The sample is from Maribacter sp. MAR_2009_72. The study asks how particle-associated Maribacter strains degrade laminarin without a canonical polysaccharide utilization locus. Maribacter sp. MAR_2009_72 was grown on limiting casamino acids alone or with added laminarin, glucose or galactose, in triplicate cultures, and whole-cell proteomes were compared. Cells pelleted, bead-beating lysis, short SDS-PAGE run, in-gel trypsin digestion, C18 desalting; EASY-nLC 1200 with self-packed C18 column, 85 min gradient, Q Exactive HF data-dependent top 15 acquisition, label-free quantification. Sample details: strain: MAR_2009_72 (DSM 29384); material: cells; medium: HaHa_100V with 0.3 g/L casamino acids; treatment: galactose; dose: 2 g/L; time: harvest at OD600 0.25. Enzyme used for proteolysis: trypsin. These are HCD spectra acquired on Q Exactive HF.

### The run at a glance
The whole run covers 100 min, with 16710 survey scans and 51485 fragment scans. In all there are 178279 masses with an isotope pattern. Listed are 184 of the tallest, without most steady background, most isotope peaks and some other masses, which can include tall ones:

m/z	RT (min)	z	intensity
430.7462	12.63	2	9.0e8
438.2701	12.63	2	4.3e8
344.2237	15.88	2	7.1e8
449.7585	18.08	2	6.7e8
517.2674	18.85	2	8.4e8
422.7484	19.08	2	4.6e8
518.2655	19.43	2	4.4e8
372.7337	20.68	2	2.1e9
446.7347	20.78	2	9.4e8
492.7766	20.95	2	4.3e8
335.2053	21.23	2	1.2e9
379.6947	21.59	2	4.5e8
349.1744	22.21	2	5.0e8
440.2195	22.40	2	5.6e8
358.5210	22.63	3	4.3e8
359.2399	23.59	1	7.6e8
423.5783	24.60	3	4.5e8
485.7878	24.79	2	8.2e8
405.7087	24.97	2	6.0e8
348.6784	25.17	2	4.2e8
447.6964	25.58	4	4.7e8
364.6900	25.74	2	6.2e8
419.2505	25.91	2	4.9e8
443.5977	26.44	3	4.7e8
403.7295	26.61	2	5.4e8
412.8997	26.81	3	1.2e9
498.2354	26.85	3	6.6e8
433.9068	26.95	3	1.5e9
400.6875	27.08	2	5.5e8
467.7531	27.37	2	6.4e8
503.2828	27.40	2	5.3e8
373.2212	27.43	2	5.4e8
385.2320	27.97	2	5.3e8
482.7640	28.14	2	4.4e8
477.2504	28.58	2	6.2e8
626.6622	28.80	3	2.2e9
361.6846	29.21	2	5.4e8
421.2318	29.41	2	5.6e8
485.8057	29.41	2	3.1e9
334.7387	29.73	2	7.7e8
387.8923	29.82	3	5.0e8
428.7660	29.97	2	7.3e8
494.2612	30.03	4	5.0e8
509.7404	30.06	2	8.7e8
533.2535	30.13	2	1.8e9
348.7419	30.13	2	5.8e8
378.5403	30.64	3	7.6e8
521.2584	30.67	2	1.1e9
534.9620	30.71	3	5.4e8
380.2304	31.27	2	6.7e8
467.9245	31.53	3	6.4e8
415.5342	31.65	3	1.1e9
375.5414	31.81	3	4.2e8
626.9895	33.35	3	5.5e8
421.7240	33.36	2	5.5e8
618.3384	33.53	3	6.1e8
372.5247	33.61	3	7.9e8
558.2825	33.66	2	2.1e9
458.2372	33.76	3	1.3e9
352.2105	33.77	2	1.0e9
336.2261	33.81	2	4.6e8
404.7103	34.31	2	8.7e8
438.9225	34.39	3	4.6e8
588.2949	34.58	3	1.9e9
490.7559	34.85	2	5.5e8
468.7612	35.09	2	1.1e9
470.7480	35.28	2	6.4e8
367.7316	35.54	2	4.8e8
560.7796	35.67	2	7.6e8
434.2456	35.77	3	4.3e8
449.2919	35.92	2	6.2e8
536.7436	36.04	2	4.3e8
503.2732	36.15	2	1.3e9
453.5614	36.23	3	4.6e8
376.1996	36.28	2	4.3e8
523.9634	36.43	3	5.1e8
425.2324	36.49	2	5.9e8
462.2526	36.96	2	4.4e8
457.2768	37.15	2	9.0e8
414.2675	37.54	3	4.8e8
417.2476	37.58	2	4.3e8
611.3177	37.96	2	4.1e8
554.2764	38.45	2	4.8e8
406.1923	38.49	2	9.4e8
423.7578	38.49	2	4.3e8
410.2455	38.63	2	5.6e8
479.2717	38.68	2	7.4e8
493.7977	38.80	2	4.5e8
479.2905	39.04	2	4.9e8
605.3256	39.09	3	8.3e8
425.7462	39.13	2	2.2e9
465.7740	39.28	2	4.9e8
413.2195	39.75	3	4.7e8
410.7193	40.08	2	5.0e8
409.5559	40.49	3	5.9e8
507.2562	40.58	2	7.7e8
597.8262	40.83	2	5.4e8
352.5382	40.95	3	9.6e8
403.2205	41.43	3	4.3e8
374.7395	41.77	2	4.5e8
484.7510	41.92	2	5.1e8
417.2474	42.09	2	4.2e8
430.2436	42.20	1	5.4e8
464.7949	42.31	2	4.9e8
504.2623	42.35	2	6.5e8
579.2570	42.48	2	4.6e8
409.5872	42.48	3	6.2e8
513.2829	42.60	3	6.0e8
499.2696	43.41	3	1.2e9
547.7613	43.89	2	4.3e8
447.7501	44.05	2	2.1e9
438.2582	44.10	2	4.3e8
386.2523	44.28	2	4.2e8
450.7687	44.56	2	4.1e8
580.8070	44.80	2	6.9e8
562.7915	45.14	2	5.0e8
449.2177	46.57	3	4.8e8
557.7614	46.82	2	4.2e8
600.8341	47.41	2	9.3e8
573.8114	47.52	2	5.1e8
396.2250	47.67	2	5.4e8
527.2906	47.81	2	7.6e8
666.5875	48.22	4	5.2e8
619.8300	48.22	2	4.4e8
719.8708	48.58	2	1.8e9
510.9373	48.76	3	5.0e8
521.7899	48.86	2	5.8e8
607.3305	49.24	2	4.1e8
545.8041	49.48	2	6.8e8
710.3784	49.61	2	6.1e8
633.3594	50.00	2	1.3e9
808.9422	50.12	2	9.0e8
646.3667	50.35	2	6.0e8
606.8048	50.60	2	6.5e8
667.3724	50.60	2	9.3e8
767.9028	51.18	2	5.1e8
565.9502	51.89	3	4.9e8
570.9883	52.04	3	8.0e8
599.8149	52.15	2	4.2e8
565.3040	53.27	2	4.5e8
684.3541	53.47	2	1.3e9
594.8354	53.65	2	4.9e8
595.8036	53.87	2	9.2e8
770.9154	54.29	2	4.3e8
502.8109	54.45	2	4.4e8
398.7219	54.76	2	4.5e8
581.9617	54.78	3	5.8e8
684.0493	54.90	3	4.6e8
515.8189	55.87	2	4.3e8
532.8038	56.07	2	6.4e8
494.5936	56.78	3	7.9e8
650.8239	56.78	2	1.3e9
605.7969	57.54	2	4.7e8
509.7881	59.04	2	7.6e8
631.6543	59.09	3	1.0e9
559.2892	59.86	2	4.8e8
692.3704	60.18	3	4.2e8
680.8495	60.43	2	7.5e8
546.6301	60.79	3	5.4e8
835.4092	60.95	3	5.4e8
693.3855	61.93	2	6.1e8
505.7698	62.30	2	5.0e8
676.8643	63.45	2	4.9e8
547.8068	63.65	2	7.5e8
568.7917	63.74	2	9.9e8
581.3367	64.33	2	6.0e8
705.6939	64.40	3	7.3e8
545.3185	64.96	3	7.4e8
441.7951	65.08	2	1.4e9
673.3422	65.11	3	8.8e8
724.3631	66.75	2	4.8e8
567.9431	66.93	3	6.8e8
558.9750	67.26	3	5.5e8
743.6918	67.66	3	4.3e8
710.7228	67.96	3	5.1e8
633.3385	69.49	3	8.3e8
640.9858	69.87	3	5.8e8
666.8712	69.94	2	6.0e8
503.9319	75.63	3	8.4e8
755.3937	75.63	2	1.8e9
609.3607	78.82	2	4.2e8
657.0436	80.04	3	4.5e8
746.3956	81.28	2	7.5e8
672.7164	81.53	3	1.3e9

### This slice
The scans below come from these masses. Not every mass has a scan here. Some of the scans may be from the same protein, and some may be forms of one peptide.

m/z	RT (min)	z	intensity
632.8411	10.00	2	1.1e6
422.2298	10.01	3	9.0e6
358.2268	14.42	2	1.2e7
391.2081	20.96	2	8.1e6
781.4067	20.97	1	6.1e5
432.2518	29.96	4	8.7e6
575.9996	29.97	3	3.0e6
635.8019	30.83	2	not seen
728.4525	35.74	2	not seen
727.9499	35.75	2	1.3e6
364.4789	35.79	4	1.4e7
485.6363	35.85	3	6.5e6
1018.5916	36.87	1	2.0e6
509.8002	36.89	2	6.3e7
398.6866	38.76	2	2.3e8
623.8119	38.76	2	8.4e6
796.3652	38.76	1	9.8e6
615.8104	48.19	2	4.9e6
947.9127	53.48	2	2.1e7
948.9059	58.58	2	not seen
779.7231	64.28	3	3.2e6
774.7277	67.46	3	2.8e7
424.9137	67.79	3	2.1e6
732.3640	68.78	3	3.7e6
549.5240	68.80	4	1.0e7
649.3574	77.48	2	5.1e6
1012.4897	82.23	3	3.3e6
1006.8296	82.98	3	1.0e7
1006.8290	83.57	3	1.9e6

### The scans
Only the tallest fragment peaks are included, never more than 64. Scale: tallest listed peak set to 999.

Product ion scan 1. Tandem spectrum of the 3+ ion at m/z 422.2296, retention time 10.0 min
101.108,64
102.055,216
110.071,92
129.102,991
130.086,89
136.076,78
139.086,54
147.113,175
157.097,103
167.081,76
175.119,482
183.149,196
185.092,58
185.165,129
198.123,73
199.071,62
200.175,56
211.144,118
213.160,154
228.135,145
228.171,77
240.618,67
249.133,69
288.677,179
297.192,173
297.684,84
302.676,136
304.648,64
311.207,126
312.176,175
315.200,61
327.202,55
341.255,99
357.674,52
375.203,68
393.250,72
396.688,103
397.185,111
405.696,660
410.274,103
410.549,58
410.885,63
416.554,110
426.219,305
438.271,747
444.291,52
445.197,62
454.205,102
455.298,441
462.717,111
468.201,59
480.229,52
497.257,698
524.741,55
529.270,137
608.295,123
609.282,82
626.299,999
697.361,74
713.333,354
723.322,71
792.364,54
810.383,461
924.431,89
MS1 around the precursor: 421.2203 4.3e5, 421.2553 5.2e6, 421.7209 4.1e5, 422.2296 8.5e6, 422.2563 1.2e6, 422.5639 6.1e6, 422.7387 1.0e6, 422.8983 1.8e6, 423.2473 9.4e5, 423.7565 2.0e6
Matched peaks: 175.119 = y1+, 312.176 = y2+, 426.219 = y3+, 497.257 = y4+, 249.133 = y4++, 626.299 = y5+, 713.333 = y6+, 810.383 = y7+, 405.696 = y7++, 924.431 = y8+, 462.717 = y8++, 228.171 = b2+, 341.255 = b3+, 455.298 = b4+, 480.229 = y4-NH3+, 240.618 = y4-NH3++, 608.295 = y5-H2O+, 304.648 = y5-H2O++, 396.688 = y7-H2O++, 397.185 = y7-NH3++, 454.205 = y8-NH3++, 211.144 = b2-NH3+, 438.271 = b4-NH3+, 101.108 = a1+, 200.175 = a2+, 416.554 = precursor-NH3+++, 157.097 = internal PS-CO, 167.081 = internal PS-H2O, 185.092 = internal PS, 185.165 = internal VI-CO, 213.160 = internal VI, 228.135 = internal IN, 327.202 = internal VIN, 102.055 = immonium E, 110.071 = immonium H
Peptide candidates:
1. KVINPSEANHR (0.99)

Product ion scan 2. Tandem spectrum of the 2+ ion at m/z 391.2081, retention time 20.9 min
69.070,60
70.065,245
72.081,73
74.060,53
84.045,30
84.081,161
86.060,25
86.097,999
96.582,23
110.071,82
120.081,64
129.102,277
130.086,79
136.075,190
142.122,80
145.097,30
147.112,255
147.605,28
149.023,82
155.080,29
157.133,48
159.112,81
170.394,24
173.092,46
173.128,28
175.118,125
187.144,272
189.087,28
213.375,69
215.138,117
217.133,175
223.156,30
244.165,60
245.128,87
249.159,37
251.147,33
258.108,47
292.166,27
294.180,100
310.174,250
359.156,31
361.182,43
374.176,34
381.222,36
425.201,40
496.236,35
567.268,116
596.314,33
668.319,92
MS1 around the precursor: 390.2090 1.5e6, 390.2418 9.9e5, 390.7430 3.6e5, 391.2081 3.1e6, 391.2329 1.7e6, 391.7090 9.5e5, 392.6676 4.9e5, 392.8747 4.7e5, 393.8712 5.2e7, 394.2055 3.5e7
Matched peaks: 147.112 = y1+, 310.174 = y2+, 425.201 = y3+, 496.236 = y4+, 567.268 = y5+, 668.319 = y6+, 215.138 = b2+, 129.102 = y1-H2O+, 130.086 = y1-NH3+, 292.166 = y2-H2O+, 187.144 = a2+, 145.097 = internal TA-CO, 155.080 = internal TA-H2O, 173.092 = internal TA, 258.108 = internal AAD, 359.156 = internal TAAD, 74.060 = immonium T, 84.081 = immonium K-NH3, 86.097 = immonium L/I, 136.075 = immonium Y
Peptide candidates:
1. ITAADYK (0.99)

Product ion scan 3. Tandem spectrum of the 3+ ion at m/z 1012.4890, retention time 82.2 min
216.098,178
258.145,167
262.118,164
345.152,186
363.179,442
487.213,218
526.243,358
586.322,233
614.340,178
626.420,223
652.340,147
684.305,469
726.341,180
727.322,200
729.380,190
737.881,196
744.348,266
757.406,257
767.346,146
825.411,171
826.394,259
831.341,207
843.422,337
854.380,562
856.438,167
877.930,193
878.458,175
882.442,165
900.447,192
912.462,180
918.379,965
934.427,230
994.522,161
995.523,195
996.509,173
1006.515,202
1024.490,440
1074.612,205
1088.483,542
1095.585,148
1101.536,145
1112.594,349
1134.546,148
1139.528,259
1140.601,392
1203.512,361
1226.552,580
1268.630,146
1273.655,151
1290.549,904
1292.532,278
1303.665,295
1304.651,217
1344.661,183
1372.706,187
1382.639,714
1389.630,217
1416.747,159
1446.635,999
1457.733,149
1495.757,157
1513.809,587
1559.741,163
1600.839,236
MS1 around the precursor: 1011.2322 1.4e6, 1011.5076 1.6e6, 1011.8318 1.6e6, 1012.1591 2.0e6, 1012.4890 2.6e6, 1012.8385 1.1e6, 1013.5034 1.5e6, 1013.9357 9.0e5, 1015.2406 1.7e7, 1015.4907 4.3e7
Matched peaks: 363.179 = y3+, 526.243 = y4+, 684.305 = y6+, 831.341 = y7+, 918.379 = y8+, 1088.483 = y10+, 1203.512 = y11+, 1290.549 = y12+, 1389.630 = y13+, 1446.635 = y14+, 1559.741 = y15+, 258.145 = b3+, 487.213 = b5+, 744.348 = b8+, 843.422 = b9+, 900.447 = b10+, 1112.594 = b12+, 767.346 = y7-CH4SO+, 854.380 = y8-CH4SO+, 1024.490 = y10-CH4SO+, 1226.552 = y12-CH4SO+, 1382.639 = y14-CH4SO+, 726.341 = b8-H2O+, 727.322 = b8-NH3+, 825.411 = b9-H2O+, 826.394 = b9-NH3+, 882.442 = b10-H2O+, 995.523 = b11-H2O+, 996.509 = b11-NH3+, 1095.585 = b12-NH3+, 1457.733 = b15-NH3+, 216.098 = internal NT, 262.118 = internal FN
Peptide candidates:
1. TGVNDSGLVGLVFNTIGVSDGISM(+15.99)GTYGMR as its M+2 isotope (0.55)
2. TGVNDSGLVGLVFN(+0.98)TIGVSDGISM(+15.99)GTYGMR as its M+1 isotope (0.40)
Deamidation and a 13C precursor both add about 1 Da.

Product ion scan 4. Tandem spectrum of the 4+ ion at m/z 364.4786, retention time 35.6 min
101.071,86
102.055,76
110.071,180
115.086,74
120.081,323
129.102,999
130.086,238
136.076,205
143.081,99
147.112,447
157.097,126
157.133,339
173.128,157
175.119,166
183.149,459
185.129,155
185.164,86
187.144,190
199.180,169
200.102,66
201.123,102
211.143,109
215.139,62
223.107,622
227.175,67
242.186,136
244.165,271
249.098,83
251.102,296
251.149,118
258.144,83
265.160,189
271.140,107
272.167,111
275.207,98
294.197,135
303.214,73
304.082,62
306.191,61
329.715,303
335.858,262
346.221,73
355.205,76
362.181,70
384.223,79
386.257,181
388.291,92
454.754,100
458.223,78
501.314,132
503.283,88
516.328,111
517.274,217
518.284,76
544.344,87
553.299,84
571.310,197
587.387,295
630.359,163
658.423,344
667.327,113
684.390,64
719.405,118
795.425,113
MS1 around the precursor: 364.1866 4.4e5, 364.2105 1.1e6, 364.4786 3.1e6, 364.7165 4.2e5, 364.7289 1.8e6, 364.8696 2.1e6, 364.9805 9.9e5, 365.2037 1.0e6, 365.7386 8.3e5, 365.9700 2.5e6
Matched peaks: 147.112 = y1+, 275.207 = y2+, 388.291 = y3+, 587.387 = y5+, 294.197 = y5++, 658.423 = y6+, 329.715 = y6++, 386.257 = y7++, 242.186 = b2+, 571.310 = b5+, 684.390 = b6+, 129.102 = y1-H2O+, 130.086 = y1-NH3+, 553.299 = b5-H2O+, 271.140 = internal AAQ, 384.223 = internal LAAQ, 458.223 = internal KEEA, 101.071 = immonium Q, 102.055 = immonium E
Peptide candidates:
1. LKEEALLAAQLKK (0.99)

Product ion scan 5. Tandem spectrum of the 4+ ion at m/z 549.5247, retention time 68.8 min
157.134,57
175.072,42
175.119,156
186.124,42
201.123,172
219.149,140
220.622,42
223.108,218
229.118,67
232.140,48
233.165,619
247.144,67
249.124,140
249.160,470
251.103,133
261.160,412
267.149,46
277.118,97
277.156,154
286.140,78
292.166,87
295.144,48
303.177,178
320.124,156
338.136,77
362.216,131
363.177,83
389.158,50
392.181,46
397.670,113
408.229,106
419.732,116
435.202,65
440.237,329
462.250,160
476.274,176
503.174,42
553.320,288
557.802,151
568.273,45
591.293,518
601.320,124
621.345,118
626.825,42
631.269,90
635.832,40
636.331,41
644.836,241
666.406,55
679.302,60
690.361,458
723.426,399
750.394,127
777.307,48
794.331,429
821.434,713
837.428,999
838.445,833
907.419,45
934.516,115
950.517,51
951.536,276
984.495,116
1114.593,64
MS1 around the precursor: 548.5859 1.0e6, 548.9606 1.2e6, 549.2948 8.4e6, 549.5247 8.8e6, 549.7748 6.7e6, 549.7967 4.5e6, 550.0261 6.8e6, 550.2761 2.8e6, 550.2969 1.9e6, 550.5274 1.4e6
Matched peaks: 175.119 = y1+, 303.177 = y2+, 440.237 = y3+, 220.622 = y3++, 553.320 = y4+, 666.406 = y5+, 723.426 = y6+, 362.216 = y6++, 838.445 = y7+, 419.732 = y7++, 951.536 = y8+, 476.274 = y8++, 1114.593 = y9+, 557.802 = y9++, 601.320 = y10++, 644.836 = y11++, 292.166 = b2+, 679.302 = b6+, 794.331 = b7+, 397.670 = b7++, 907.419 = b8+, 821.434 = y7-NH3+, 934.516 = y8-NH3+, 635.832 = y11-H2O++, 777.307 = b7-NH3+, 389.158 = b7-NH3++, 175.072 = internal SS, 201.123 = internal LS, 223.108 = internal SY-CO, 229.118 = internal DL, 249.160 = internal YL-CO, 251.103 = internal SY, 277.156 = internal YL, 286.140 = internal LDG, 320.124 = internal SSY-H2O, 338.136 = internal SSY, 392.181 = internal YLD, 636.331 = y11-H2O++ isotope
Peptide candidates:
1. YKDSGQDLSSYLDGLLHQR (0.99)
Protein: Tryptophan 2,3-dioxygenase (SAMN05192545_3664, A0ABY0UYY2, Maribacter dokdonensis)
Looks chimeric with: LFFVEVMGR, 2+, precursor 549.29. Ions: 232.140 = y2+, 261.160 = b2+, 408.229 = b3+, 462.250 = y4+, 591.293 = y5+, 690.361 = y6+, 837.428 = y7+, 984.495 = y8+

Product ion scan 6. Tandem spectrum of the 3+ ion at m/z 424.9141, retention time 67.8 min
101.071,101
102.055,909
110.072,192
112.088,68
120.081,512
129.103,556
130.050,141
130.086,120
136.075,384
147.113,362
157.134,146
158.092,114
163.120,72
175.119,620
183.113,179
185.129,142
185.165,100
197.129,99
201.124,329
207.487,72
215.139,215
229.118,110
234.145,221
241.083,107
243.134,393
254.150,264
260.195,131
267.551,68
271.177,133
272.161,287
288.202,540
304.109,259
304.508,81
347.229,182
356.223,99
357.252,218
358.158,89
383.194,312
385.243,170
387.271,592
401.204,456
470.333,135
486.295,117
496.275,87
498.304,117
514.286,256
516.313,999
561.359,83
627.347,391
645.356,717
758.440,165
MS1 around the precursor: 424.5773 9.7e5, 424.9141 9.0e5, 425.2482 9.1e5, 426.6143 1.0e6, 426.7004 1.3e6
Matched peaks: 175.119 = y1+, 288.202 = y2+, 387.271 = y3+, 516.313 = y4+, 645.356 = y5+, 758.440 = y6+, 201.124 = b2+, 272.161 = b3+, 385.243 = b4+, 514.286 = b5+, 158.092 = y1-NH3+, 271.177 = y2-NH3+, 498.304 = y4-H2O+, 627.347 = y5-H2O+, 183.113 = b2-H2O+, 254.150 = b3-H2O+, 496.275 = b5-H2O+, 357.252 = a4+, 486.295 = a5+, 157.134 = internal AL-CO, 185.129 = internal AL, 215.139 = internal LE-CO, 229.118 = internal EV, 243.134 = internal LE, 358.158 = internal EEV, 401.204 = internal SALE, 102.055 = immonium E, 112.088 = immonium R-NH3
Peptide candidates:
1. ISALEIEEVLR as its M+1 isotope (0.99)

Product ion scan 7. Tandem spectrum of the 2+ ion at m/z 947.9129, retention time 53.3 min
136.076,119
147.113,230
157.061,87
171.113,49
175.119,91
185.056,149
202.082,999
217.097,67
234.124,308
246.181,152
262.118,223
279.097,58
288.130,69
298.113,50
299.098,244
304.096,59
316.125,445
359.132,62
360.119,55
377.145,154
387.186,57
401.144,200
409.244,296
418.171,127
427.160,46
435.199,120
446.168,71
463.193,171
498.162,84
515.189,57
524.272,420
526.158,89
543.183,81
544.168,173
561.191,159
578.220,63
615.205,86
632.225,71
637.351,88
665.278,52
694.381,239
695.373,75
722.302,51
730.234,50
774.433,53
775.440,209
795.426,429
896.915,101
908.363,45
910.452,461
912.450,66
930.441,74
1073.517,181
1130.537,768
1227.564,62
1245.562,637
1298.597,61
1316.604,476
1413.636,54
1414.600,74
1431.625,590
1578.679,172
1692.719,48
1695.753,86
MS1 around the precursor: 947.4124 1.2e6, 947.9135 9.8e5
Matched peaks: 147.113 = y1+, 246.181 = y2+, 409.244 = y3+, 524.272 = y4+, 637.351 = y5+, 694.381 = y6+, 795.426 = y7+, 910.452 = y8+, 1073.517 = y9+, 1130.537 = y10+, 1245.562 = y11+, 1316.604 = y12+, 1431.625 = y13+, 202.082 = b2+, 316.125 = b3+, 463.193 = b4+, 578.220 = b5+, 1227.564 = y11-H2O+, 1298.597 = y12-H2O+, 1414.600 = y13-NH3+, 185.056 = b2-NH3+, 298.113 = b3-H2O+, 299.098 = b3-NH3+, 446.168 = b4-NH3+, 561.191 = b5-NH3+, 632.225 = b6-NH3+, 288.130 = a3+, 435.199 = a4+, 171.113 = internal GI, 234.124 = internal NF-CO, 262.118 = internal NF, 279.097 = internal YD, 377.145 = internal NFD, 387.186 = internal DTGI, 136.076 = immonium Y
Peptide candidates:
1. SNNFDADGYDTGIDYVK as its M+1 isotope (0.99)

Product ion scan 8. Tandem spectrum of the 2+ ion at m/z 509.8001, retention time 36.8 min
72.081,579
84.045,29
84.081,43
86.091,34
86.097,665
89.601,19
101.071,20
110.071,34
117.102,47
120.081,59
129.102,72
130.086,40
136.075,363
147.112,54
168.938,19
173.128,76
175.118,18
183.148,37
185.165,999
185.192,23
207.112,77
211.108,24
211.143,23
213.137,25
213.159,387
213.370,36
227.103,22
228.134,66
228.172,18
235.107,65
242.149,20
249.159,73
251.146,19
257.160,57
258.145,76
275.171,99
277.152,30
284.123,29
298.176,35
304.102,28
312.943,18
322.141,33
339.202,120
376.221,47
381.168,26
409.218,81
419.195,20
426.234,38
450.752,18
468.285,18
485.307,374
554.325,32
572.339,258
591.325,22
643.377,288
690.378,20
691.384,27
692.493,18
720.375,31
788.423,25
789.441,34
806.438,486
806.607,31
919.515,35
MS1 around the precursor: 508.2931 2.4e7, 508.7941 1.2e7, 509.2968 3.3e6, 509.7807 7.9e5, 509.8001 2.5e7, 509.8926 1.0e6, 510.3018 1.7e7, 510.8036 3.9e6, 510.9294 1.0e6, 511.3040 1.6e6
Matched peaks: 147.112 = y1+, 275.171 = y2+, 485.307 = y4+, 572.339 = y5+, 643.377 = y6+, 806.438 = y7+, 919.515 = y8+, 213.159 = b2+, 376.221 = b3+, 129.102 = y1-H2O+, 130.086 = y1-NH3+, 257.160 = y2-H2O+, 258.145 = y2-NH3+, 468.285 = y4-NH3+, 554.325 = y5-H2O+, 788.423 = y7-H2O+, 185.165 = a2+, 183.148 = internal PL-CO, 207.112 = internal YA-CO, 211.143 = internal PL, 235.107 = internal YA, 242.149 = internal LQ, 249.159 = internal LY-CO, 277.152 = internal LY, 298.176 = internal SPL, 322.141 = internal YAS, 339.202 = internal PLQ, 426.234 = internal SPLQ, 72.081 = immonium V, 84.045 = immonium Q-NH3, 84.081 = immonium K-NH3, 86.097 = immonium L/I, 101.071 = immonium Q, 136.075 = immonium Y
Peptide candidates:
1. VLYASPLQK (0.99)
Protein: Amino acid/amide ABC transporter substrate-binding protein, HAAT family (SAMN05192540_0124, A0A1H4J5G0, Maribacter dokdonensis)

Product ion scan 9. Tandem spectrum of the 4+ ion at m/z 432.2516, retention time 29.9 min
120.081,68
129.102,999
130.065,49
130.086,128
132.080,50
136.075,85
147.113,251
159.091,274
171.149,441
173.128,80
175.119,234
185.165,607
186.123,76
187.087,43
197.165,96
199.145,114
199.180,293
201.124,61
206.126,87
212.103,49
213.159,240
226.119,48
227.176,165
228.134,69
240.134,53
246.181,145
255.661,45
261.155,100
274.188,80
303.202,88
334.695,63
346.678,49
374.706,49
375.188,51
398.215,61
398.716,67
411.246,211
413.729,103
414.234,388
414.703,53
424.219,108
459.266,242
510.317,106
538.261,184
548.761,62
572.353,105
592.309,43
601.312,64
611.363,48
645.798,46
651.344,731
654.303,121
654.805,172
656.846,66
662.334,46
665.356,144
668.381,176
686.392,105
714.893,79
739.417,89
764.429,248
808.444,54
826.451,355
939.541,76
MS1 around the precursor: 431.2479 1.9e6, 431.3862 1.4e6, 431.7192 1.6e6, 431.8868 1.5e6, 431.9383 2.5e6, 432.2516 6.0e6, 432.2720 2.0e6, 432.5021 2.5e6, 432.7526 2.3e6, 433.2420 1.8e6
Matched peaks: 175.119 = y1+, 459.266 = y4+, 572.353 = y5+, 686.392 = y6+, 601.312 = y10++, 665.356 = y11++, 714.893 = y12++, 764.429 = y13++, 199.145 = b2+, 592.309 = y10-H2O++, 656.846 = y11-NH3++, 171.149 = a2+
Peptide candidates:
1. VVVVKEEEKNIGINR (0.99)
Protein: Amino acid/amide ABC transporter substrate-binding protein, HAAT family (SAMN05192540_0124, A0A1H4J5G0, Maribacter dokdonensis)
Looks chimeric with: KLLISAGTVHVR, 3+, precursor 431.94. Ions: 274.188 = y2+, 411.246 = y3+, 510.317 = y4+, 611.363 = y5+, 668.381 = y6+, 739.417 = y7+, 826.451 = y8+, 939.541 = y9+

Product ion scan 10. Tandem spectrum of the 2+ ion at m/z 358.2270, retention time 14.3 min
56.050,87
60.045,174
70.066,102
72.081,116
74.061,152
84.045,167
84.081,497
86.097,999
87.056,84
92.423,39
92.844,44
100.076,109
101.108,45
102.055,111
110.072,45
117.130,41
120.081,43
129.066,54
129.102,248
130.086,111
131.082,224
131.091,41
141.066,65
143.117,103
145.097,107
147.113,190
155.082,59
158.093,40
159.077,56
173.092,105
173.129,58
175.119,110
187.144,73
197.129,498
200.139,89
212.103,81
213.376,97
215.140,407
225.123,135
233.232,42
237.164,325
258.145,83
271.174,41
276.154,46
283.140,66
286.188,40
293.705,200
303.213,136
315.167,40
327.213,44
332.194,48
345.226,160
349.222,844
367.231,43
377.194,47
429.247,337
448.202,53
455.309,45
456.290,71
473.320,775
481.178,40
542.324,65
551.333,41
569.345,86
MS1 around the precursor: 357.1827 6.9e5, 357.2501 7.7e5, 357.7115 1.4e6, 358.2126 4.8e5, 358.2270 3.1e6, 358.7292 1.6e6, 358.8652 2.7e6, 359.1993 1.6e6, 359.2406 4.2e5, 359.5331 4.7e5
Matched peaks: nothing assigned
Peptide candidates: not identified

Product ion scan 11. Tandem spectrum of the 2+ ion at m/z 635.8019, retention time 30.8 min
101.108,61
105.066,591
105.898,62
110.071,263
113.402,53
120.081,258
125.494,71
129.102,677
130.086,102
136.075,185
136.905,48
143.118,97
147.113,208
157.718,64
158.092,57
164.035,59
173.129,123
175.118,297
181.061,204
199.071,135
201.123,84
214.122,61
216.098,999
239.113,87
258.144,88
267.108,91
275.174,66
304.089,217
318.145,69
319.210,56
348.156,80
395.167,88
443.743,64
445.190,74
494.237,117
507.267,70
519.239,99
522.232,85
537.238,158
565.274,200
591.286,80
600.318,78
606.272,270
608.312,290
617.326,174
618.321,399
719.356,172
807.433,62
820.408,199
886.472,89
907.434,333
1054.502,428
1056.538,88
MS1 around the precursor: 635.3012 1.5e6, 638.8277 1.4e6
Matched peaks: 147.113 = y1+, 275.174 = y2+, 519.239 = y4+, 606.272 = y5+, 719.356 = y6+, 820.408 = y7+, 907.434 = y8+, 1054.502 = y9+, 216.098 = b2+, 129.102 = y1-H2O+, 130.086 = y1-NH3+, 258.144 = y2-NH3+, 199.071 = b2-NH3+, 445.190 = internal LSDE, 101.108 = immonium K, 120.081 = immonium F
Peptide candidates:
1. SQFSTLSDEQK as its M+1 isotope (0.99)

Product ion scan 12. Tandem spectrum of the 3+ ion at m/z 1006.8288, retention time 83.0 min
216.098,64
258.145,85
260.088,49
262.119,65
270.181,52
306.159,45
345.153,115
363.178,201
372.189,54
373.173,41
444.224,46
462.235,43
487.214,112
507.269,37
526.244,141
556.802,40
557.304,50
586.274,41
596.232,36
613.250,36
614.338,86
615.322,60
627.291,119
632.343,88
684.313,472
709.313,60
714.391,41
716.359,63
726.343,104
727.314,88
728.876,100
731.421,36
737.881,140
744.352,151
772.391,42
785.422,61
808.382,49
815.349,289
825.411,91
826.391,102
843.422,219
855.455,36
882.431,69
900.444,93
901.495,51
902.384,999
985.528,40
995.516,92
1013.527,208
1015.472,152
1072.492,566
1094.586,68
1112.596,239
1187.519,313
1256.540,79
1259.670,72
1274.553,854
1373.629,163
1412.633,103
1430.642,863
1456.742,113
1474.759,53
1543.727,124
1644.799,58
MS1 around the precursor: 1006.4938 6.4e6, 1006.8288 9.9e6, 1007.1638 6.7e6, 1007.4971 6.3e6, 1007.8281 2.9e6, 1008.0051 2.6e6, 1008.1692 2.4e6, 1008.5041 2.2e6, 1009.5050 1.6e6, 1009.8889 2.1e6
Matched peaks: 306.159 = y2+, 363.178 = y3+, 526.244 = y4+, 627.291 = y5+, 684.313 = y6+, 815.349 = y7+, 902.384 = y8+, 1015.472 = y9+, 1072.492 = y10+, 1187.519 = y11+, 1274.553 = y12+, 1373.629 = y13+, 1430.642 = y14+, 1543.727 = y15+, 258.145 = b3+, 372.189 = b4+, 487.214 = b5+, 744.352 = b8+, 843.422 = b9+, 900.444 = b10+, 1013.527 = b11+, 1112.596 = b12+, 1259.670 = b13+, 1474.759 = b15+, 1256.540 = y12-H2O+, 1412.633 = y14-H2O+, 726.343 = b8-H2O+, 825.411 = b9-H2O+, 826.391 = b9-NH3+, 882.431 = b10-H2O+, 995.516 = b11-H2O+, 1094.586 = b12-H2O+, 1456.742 = b15-H2O+, 716.359 = a8+, 985.528 = a11+, 216.098 = internal NT, 260.088 = internal DSG, 262.119 = internal FN, 270.181 = internal GLV, 373.173 = internal DSGL, 462.235 = internal VFNT
Peptide candidates:
1. TGVNDSGLVGLVFNTIGVSDGISMGTYGMR as its M+1 isotope (0.99)

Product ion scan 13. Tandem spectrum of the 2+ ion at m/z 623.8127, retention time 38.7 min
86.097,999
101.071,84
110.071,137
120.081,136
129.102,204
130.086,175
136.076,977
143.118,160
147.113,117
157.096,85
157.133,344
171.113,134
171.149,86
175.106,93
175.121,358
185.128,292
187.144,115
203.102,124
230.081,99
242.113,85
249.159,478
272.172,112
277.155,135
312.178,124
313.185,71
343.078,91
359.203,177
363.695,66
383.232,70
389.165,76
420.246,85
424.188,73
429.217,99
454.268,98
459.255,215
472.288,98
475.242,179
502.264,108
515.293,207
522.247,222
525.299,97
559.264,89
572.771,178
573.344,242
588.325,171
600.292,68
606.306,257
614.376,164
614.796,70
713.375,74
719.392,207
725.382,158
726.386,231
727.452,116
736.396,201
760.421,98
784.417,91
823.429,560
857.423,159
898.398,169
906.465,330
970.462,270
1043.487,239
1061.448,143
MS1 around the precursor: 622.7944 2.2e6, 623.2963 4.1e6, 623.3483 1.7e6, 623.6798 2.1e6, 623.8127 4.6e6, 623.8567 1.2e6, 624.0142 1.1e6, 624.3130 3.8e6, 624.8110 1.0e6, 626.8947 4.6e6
Matched peaks: 175.121 = y1+, 272.172 = y2+, 359.203 = y3+, 472.288 = y4+, 736.396 = y6+, 823.429 = y7+, 970.462 = y8+, 277.155 = b2+, 424.188 = b3+, 906.465 = y8-CH4SO+, 249.159 = a2+, 86.097 = immonium L/I, 136.076 = immonium Y
Peptide candidates:
1. LYM(+15.99)SYTLSPR (0.99)

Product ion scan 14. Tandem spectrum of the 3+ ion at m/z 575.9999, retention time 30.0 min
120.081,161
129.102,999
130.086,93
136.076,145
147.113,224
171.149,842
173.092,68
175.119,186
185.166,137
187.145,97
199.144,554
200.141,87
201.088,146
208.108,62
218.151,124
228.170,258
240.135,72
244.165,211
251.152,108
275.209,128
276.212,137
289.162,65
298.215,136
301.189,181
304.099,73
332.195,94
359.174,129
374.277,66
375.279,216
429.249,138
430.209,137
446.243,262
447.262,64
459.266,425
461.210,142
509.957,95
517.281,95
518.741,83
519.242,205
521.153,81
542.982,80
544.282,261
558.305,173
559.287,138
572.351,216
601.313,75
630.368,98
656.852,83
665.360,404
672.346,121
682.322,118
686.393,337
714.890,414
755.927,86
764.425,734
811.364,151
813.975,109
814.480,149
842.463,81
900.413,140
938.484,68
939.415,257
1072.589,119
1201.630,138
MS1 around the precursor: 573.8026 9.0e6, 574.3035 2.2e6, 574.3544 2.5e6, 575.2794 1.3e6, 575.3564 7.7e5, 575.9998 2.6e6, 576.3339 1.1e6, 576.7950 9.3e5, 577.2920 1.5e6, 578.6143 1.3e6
Same neutral mass as scan 9, in a different charge state and at about the same time. Recurring here: scan 9's y1+, y4+, y5+, y6+, y10++, y11++, y12++ and y13++.
Matched peaks: 175.119 = y1+, 289.162 = y2+, 459.266 = y4+, 572.351 = y5+, 686.393 = y6+, 814.480 = y7+, 1072.589 = y9+, 1201.630 = y10+, 601.313 = y10++, 665.360 = y11++, 714.890 = y12++, 764.425 = y13++, 509.957 = y13+++, 813.975 = y14++, 199.144 = b2+, 298.215 = b3+, 656.852 = y11-NH3++, 755.927 = y13-NH3++, 171.149 = a2+, 228.170 = internal VK
Peptide candidates:
1. VVVVKEEEKNIGINR (0.99)
Protein: Amino acid/amide ABC transporter substrate-binding protein, HAAT family (SAMN05192540_0124, A0A1H4J5G0, Maribacter dokdonensis)

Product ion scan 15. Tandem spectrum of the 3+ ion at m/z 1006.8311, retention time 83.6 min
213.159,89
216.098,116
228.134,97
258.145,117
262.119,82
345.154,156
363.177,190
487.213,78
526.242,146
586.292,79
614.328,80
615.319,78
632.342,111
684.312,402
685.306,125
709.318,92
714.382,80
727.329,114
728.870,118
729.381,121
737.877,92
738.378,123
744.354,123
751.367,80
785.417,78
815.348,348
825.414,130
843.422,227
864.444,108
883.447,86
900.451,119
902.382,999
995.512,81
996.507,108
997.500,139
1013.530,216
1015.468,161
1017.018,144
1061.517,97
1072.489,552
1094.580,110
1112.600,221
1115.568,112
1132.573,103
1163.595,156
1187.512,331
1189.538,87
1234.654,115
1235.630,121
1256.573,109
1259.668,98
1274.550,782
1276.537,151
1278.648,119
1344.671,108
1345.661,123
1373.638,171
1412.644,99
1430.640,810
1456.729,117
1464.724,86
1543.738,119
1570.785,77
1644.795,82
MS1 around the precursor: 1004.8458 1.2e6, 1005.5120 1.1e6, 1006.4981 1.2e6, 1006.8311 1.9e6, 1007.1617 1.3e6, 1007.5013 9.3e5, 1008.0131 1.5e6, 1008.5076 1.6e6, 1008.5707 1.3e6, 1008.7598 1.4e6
Matched peaks: 363.177 = y3+, 526.242 = y4+, 684.312 = y6+, 815.348 = y7+, 902.382 = y8+, 1015.468 = y9+, 1072.489 = y10+, 1187.512 = y11+, 1274.550 = y12+, 1373.638 = y13+, 1430.640 = y14+, 1543.738 = y15+, 1644.795 = y16+, 258.145 = b3+, 487.213 = b5+, 744.354 = b8+, 843.422 = b9+, 900.451 = b10+, 1013.530 = b11+, 1112.600 = b12+, 1259.668 = b13+, 1412.644 = y14-H2O+, 727.329 = b8-NH3+, 825.414 = b9-H2O+, 995.512 = b11-H2O+, 996.507 = b11-NH3+, 1094.580 = b12-H2O+, 1456.729 = b15-H2O+, 1570.785 = b16-NH3+, 213.159 = internal LV, 216.098 = internal NT, 262.119 = internal FN
Peptide candidates:
1. TGVNDSGLVGLVFNTIGVSDGISMGTYGMR as its M+1 isotope (0.98)

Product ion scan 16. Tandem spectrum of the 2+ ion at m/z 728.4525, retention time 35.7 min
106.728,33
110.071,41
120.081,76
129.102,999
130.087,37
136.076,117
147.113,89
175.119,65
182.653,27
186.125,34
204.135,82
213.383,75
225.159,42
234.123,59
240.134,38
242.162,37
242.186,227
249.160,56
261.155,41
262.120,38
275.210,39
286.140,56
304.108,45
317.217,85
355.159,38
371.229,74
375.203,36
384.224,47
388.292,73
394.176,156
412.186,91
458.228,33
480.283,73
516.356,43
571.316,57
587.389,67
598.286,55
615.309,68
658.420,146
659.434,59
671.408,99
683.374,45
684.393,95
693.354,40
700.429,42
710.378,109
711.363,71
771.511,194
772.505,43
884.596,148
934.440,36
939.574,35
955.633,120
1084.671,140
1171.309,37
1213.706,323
Matched peaks: 147.113 = y1+, 275.210 = y2+, 388.292 = y3+, 516.356 = y4+, 587.389 = y5+, 658.420 = y6+, 771.511 = y7+, 884.596 = y8+, 955.633 = y9+, 1084.671 = y10+, 1213.706 = y11+, 671.408 = y12++, 242.186 = b2+, 371.229 = b3+, 571.316 = b5+, 684.393 = b6+, 129.102 = y1-H2O+, 130.087 = y1-NH3+, 225.159 = b2-NH3+, 384.224 = internal LAAQ, 458.228 = internal KEEA
Peptide candidates:
1. LKEEALLAAQLKK as its M+1 isotope (0.99)

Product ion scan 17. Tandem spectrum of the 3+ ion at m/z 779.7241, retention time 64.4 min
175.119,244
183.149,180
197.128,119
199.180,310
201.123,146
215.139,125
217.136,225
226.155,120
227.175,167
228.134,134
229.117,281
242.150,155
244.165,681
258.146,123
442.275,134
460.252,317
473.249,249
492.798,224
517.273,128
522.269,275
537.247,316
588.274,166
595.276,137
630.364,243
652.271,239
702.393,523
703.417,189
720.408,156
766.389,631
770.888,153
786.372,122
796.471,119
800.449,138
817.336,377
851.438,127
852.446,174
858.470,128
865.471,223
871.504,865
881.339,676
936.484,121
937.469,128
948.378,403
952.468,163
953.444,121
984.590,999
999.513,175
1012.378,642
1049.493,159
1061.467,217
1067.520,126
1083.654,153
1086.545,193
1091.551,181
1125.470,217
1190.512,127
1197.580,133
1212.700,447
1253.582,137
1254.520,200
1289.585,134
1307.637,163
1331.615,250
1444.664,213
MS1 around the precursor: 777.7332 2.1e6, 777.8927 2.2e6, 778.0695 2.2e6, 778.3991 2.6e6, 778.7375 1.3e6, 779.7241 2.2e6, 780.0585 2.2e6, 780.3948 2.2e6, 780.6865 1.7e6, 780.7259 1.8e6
Matched peaks: 175.119 = y1+, 537.247 = y5+, 652.271 = y6+, 881.339 = y8+, 1012.378 = y9+, 1125.470 = y10+, 1254.520 = y11+, 242.150 = b3+, 871.504 = b9+, 984.590 = b10+, 492.798 = b10++, 1083.654 = b11+, 1212.700 = b12+, 473.249 = y5-CH4SO+, 588.274 = y6-CH4SO+, 948.378 = y9-CH4SO+, 1061.467 = y10-CH4SO+, 1190.512 = y11-CH4SO+, 1289.585 = y12-CH4SO+, 720.408 = b14-NH3++
Peptide candidates:
1. LAGLKPAGYIVEIMNDDGSM(+15.99)AR (0.90)

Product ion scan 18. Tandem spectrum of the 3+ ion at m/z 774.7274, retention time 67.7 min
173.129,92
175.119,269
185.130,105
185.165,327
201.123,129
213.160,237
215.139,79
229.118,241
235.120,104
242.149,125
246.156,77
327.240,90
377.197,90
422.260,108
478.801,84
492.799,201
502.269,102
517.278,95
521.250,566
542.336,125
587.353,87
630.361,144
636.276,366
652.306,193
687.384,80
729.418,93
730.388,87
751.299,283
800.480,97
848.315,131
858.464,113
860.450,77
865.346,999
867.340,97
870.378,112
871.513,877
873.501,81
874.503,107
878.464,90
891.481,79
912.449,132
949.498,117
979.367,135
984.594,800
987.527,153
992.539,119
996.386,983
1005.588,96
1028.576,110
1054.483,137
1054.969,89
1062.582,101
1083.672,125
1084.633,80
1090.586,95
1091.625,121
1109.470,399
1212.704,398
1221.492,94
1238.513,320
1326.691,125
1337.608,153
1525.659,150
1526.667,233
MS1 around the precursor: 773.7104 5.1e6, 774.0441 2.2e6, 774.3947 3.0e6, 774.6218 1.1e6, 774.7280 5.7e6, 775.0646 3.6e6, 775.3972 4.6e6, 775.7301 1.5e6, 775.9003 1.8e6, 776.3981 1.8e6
Matched peaks: 175.119 = y1+, 246.156 = y2+, 377.197 = y3+, 521.250 = y5+, 636.276 = y6+, 751.299 = y7+, 865.346 = y8+, 996.386 = y9+, 1109.470 = y10+, 1238.513 = y11+, 1337.608 = y12+, 185.130 = b2+, 242.149 = b3+, 871.513 = b9+, 984.594 = b10+, 492.799 = b10++, 1083.672 = b11+, 542.336 = b11++, 1212.704 = b12+, 848.315 = y8-NH3+, 979.367 = y9-NH3+, 1221.492 = y11-NH3+, 185.165 = internal IV-CO, 201.123 = internal VE-CO, 213.160 = internal IV, 229.118 = internal VE, 502.269 = internal PAGYI
Peptide candidates:
1. LAGLKPAGYIVEIMNDDGSMAR as its M+1 isotope (0.99)

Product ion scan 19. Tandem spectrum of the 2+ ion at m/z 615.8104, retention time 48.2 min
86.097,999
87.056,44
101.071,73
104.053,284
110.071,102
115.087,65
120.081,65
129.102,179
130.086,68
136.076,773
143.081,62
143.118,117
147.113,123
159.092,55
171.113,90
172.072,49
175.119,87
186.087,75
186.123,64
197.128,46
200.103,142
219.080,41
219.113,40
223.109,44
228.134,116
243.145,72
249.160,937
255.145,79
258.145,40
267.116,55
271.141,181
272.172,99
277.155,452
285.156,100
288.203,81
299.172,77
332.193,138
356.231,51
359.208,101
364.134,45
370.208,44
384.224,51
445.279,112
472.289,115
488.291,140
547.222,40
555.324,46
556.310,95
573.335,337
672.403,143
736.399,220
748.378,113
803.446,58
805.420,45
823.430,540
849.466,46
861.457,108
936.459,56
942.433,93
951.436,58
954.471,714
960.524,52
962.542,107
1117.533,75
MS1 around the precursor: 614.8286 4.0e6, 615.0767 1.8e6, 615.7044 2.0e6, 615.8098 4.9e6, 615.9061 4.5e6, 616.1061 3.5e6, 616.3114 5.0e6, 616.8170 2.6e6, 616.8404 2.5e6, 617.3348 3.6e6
Relative to scan 13, this peptide measures about 16.00 Da lighter. Shared peaks include scan 13's b2+, y1+, y2+, y3+, y4+, y6+ and y7+. Shifted by that mass: scan 13's y8+ to 954.471.
Matched peaks: 175.119 = y1+, 272.172 = y2+, 359.208 = y3+, 472.289 = y4+, 573.335 = y5+, 736.399 = y6+, 823.430 = y7+, 954.471 = y8+, 1117.533 = y9+, 277.155 = b2+, 255.145 = y2-NH3+, 555.324 = y5-H2O+, 556.310 = y5-NH3+, 805.420 = y7-H2O+, 936.459 = y8-H2O+, 249.160 = a2+, 219.080 = internal MS, 86.097 = immonium L/I, 104.053 = immonium M, 136.076 = immonium Y
Peptide candidates:
1. LYMSYTLSPR (0.99)
Looks chimeric with: AAGAVIMEPIMK, 2+, precursor 615.83. Ions: 143.081 = b2+, 147.113 = y1+, 200.103 = b3+, 271.141 = b4+, 370.208 = b5+, 488.291 = y4+, 748.378 = y6+, 861.457 = y7+, 960.524 = y8+

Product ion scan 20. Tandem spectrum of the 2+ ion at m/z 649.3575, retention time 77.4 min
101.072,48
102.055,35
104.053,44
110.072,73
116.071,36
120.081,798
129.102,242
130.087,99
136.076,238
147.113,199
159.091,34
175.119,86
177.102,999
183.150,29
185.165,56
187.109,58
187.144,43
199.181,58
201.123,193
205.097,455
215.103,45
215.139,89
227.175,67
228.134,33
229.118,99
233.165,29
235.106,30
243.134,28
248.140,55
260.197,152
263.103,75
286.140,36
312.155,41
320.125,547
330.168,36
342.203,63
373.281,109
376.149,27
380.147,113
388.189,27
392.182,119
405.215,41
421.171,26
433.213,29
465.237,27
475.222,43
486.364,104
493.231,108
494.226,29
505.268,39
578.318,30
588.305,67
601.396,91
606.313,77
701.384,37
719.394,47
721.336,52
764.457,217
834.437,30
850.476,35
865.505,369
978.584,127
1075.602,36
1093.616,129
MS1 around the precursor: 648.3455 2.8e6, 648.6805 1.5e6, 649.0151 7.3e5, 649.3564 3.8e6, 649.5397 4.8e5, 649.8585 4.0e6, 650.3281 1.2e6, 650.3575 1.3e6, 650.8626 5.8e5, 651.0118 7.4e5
Matched peaks: 147.113 = y1+, 260.197 = y2+, 373.281 = y3+, 486.364 = y4+, 601.396 = y5+, 764.457 = y6+, 865.505 = y7+, 978.584 = y8+, 1093.616 = y9+, 205.097 = b2+, 320.125 = b3+, 433.213 = b4+, 129.102 = y1-H2O+, 130.087 = y1-NH3+, 1075.602 = y9-H2O+, 177.102 = a2+, 405.215 = a4+, 187.144 = internal LT-CO, 199.181 = internal LL-CO, 201.123 = internal DL-CO, 215.139 = internal LT, 227.175 = internal LL, 229.118 = internal DL, 235.106 = internal FD-CO, 263.103 = internal FD, 312.155 = internal DLT-H2O, 330.168 = internal DLT, 342.203 = internal DLL, 380.147 = internal TYD, 392.182 = internal YDL, 493.231 = internal DLTY, 505.268 = internal YDLL, 120.081 = immonium F, 136.076 = immonium Y
Peptide candidates:
1. GFDLTYDLLLK (0.98)
Protein: Amino acid/amide ABC transporter substrate-binding protein, HAAT family (SAMN05192540_0124, A0A1H4J5G0, Maribacter dokdonensis)

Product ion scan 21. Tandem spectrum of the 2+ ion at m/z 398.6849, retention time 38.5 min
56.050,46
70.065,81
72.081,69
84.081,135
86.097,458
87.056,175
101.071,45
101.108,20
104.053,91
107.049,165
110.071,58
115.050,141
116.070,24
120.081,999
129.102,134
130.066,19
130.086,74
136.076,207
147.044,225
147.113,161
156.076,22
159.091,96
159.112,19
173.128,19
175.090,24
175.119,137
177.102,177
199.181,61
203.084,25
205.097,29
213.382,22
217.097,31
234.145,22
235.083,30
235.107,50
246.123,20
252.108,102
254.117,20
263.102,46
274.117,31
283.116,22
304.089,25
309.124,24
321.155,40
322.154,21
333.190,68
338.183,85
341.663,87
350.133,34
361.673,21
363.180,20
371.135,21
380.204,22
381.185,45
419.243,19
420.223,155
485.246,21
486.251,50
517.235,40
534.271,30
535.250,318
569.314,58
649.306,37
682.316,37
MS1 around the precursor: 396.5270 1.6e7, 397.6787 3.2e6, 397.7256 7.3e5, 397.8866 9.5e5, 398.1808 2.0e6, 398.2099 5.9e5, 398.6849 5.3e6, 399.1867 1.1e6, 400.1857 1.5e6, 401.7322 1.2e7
Matched peaks: 147.113 = y1+, 333.190 = y2+, 420.223 = y3+, 535.250 = y4+, 682.316 = y5+, 341.663 = y5++, 115.050 = b2+, 129.102 = y1-H2O+, 130.086 = y1-NH3+, 517.235 = y4-H2O+, 87.056 = a2+, 177.102 = internal GF-CO, 205.097 = internal GF, 235.107 = internal FD-CO, 246.123 = internal SW-CO, 263.102 = internal FD, 274.117 = internal SW, 350.133 = internal FDS, 84.081 = immonium K-NH3, 101.108 = immonium K, 120.081 = immonium F, 159.091 = immonium W
Peptide candidates:
1. GGFDSWK (0.98)

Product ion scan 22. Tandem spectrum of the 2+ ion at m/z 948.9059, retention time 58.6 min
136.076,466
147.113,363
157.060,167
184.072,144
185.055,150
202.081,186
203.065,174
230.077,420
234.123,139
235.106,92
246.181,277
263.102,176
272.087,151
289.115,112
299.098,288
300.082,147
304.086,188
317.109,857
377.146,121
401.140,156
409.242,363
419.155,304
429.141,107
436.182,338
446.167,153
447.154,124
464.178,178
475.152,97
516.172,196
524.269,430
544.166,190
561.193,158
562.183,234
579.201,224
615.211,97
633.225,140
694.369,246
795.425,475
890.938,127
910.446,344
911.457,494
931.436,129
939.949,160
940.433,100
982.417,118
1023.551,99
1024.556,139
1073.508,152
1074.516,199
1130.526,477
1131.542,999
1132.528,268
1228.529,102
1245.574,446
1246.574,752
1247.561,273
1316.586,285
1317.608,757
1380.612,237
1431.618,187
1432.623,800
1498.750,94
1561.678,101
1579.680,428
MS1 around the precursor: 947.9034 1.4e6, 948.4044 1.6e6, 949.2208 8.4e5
Matched peaks: 147.113 = y1+, 246.181 = y2+, 409.242 = y3+, 524.269 = y4+, 694.369 = y6+, 795.425 = y7+, 910.446 = y8+, 1073.508 = y9+, 1130.526 = y10+, 1245.574 = y11+, 1316.586 = y12+, 1431.618 = y13+, 202.081 = b2+, 317.109 = b3+, 464.178 = b4+, 579.201 = b5+, 1228.529 = y11-NH3+, 1561.678 = y14-NH3+, 184.072 = b2-H2O+, 185.055 = b2-NH3+, 299.098 = b3-H2O+, 300.082 = b3-NH3+, 446.167 = b4-H2O+, 447.154 = b4-NH3+, 561.193 = b5-H2O+, 562.183 = b5-NH3+, 633.225 = b6-NH3+, 289.115 = a3+, 436.182 = a4+, 230.077 = internal NN(+0.98), 235.106 = internal N(+0.98)F-CO, 263.102 = internal N(+0.98)F, 377.146 = internal NN(+0.98)F, 136.076 = immonium Y, 911.457 = y8+ isotope, 1074.516 = y9+ isotope, 1246.574 = y11+ isotope, 1432.623 = y13+ isotope
Peptide candidates:
1. SNN(+0.98)FDADGYDTGIDYVK as its M+2 isotope (0.45)
2. SN(+0.98)NFDADGYDTGIDYVK as its M+2 isotope (0.45)

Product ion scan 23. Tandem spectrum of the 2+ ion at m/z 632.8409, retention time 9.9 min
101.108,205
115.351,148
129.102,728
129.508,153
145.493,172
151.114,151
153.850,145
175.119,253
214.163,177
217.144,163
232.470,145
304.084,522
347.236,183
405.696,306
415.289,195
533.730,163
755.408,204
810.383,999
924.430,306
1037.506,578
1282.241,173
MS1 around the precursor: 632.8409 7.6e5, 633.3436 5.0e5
The same neutral mass as scan 1, in a different charge state and at about the same time. Shared peaks include that scan's y1+, y7+, y7++ and y8+.
Matched peaks: 175.119 = y1+, 810.383 = y7+, 405.696 = y7++, 924.430 = y8+, 1037.506 = y9+, 101.108 = a1+
Peptide candidates:
1. KVINPSEANHR (0.90)

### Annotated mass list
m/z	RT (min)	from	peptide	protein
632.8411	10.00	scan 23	KVINPSEANHR	-
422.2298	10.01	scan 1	KVINPSEANHR	-
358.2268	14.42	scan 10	unlabelled	-
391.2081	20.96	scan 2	ITAADYK	-
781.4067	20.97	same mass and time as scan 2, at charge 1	ITAADYK	-
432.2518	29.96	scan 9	VVVVKEEEKNIGINR	Amino acid/amide ABC transporter substrate-binding protein, HAAT family (A0A1H4J5G0)
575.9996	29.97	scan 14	VVVVKEEEKNIGINR	Amino acid/amide ABC transporter substrate-binding protein, HAAT family (A0A1H4J5G0)
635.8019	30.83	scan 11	SQFSTLSDEQK as its M+1 isotope	-
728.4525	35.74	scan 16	LKEEALLAAQLKK as its M+1 isotope	-
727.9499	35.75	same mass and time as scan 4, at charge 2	LKEEALLAAQLKK	-
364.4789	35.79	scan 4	LKEEALLAAQLKK	-
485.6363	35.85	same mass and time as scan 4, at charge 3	LKEEALLAAQLKK	-
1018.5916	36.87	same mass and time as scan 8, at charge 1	VLYASPLQK	Amino acid/amide ABC transporter substrate-binding protein, HAAT family (A0A1H4J5G0)
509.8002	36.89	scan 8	VLYASPLQK	Amino acid/amide ABC transporter substrate-binding protein, HAAT family (A0A1H4J5G0)
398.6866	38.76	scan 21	GGFDSWK	-
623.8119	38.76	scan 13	LYM(+15.99)SYTLSPR	-
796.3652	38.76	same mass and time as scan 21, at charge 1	GGFDSWK	-
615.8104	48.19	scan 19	LYMSYTLSPR	-
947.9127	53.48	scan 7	SNNFDADGYDTGIDYVK as its M+1 isotope	-
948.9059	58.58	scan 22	SNN(+0.98)FDADGYDTGIDYVK as its M+2 isotope (uncertain)	-
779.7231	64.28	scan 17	LAGLKPAGYIVEIMNDDGSM(+15.99)AR	-
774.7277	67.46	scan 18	LAGLKPAGYIVEIMNDDGSMAR as its M+1 isotope	-
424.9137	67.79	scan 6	ISALEIEEVLR as its M+1 isotope	-
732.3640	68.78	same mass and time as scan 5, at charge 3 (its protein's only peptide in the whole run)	YKDSGQDLSSYLDGLLHQR	Tryptophan 2,3-dioxygenase (A0ABY0UYY2) (rests on one peptide)
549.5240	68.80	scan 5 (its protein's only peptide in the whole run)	YKDSGQDLSSYLDGLLHQR	Tryptophan 2,3-dioxygenase (A0ABY0UYY2) (rests on one peptide)
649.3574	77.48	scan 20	GFDLTYDLLLK	Amino acid/amide ABC transporter substrate-binding protein, HAAT family (A0A1H4J5G0)
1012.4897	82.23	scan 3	TGVNDSGLVGLVFNTIGVSDGISM(+15.99)GTYGMR as its M+2 isotope (uncertain)	-
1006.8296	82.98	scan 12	TGVNDSGLVGLVFNTIGVSDGISMGTYGMR as its M+1 isotope	-
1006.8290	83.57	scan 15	TGVNDSGLVGLVFNTIGVSDGISMGTYGMR as its M+1 isotope	-

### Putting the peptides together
- Scans 8, 9, 14 and 20: 3 peptides of Amino acid/amide ABC transporter substrate-binding protein, HAAT family (SAMN05192540_0124, A0A1H4J5G0, Maribacter dokdonensis). These scans cover residues 137-145, 541-555 and 665-675 of its 728 residues.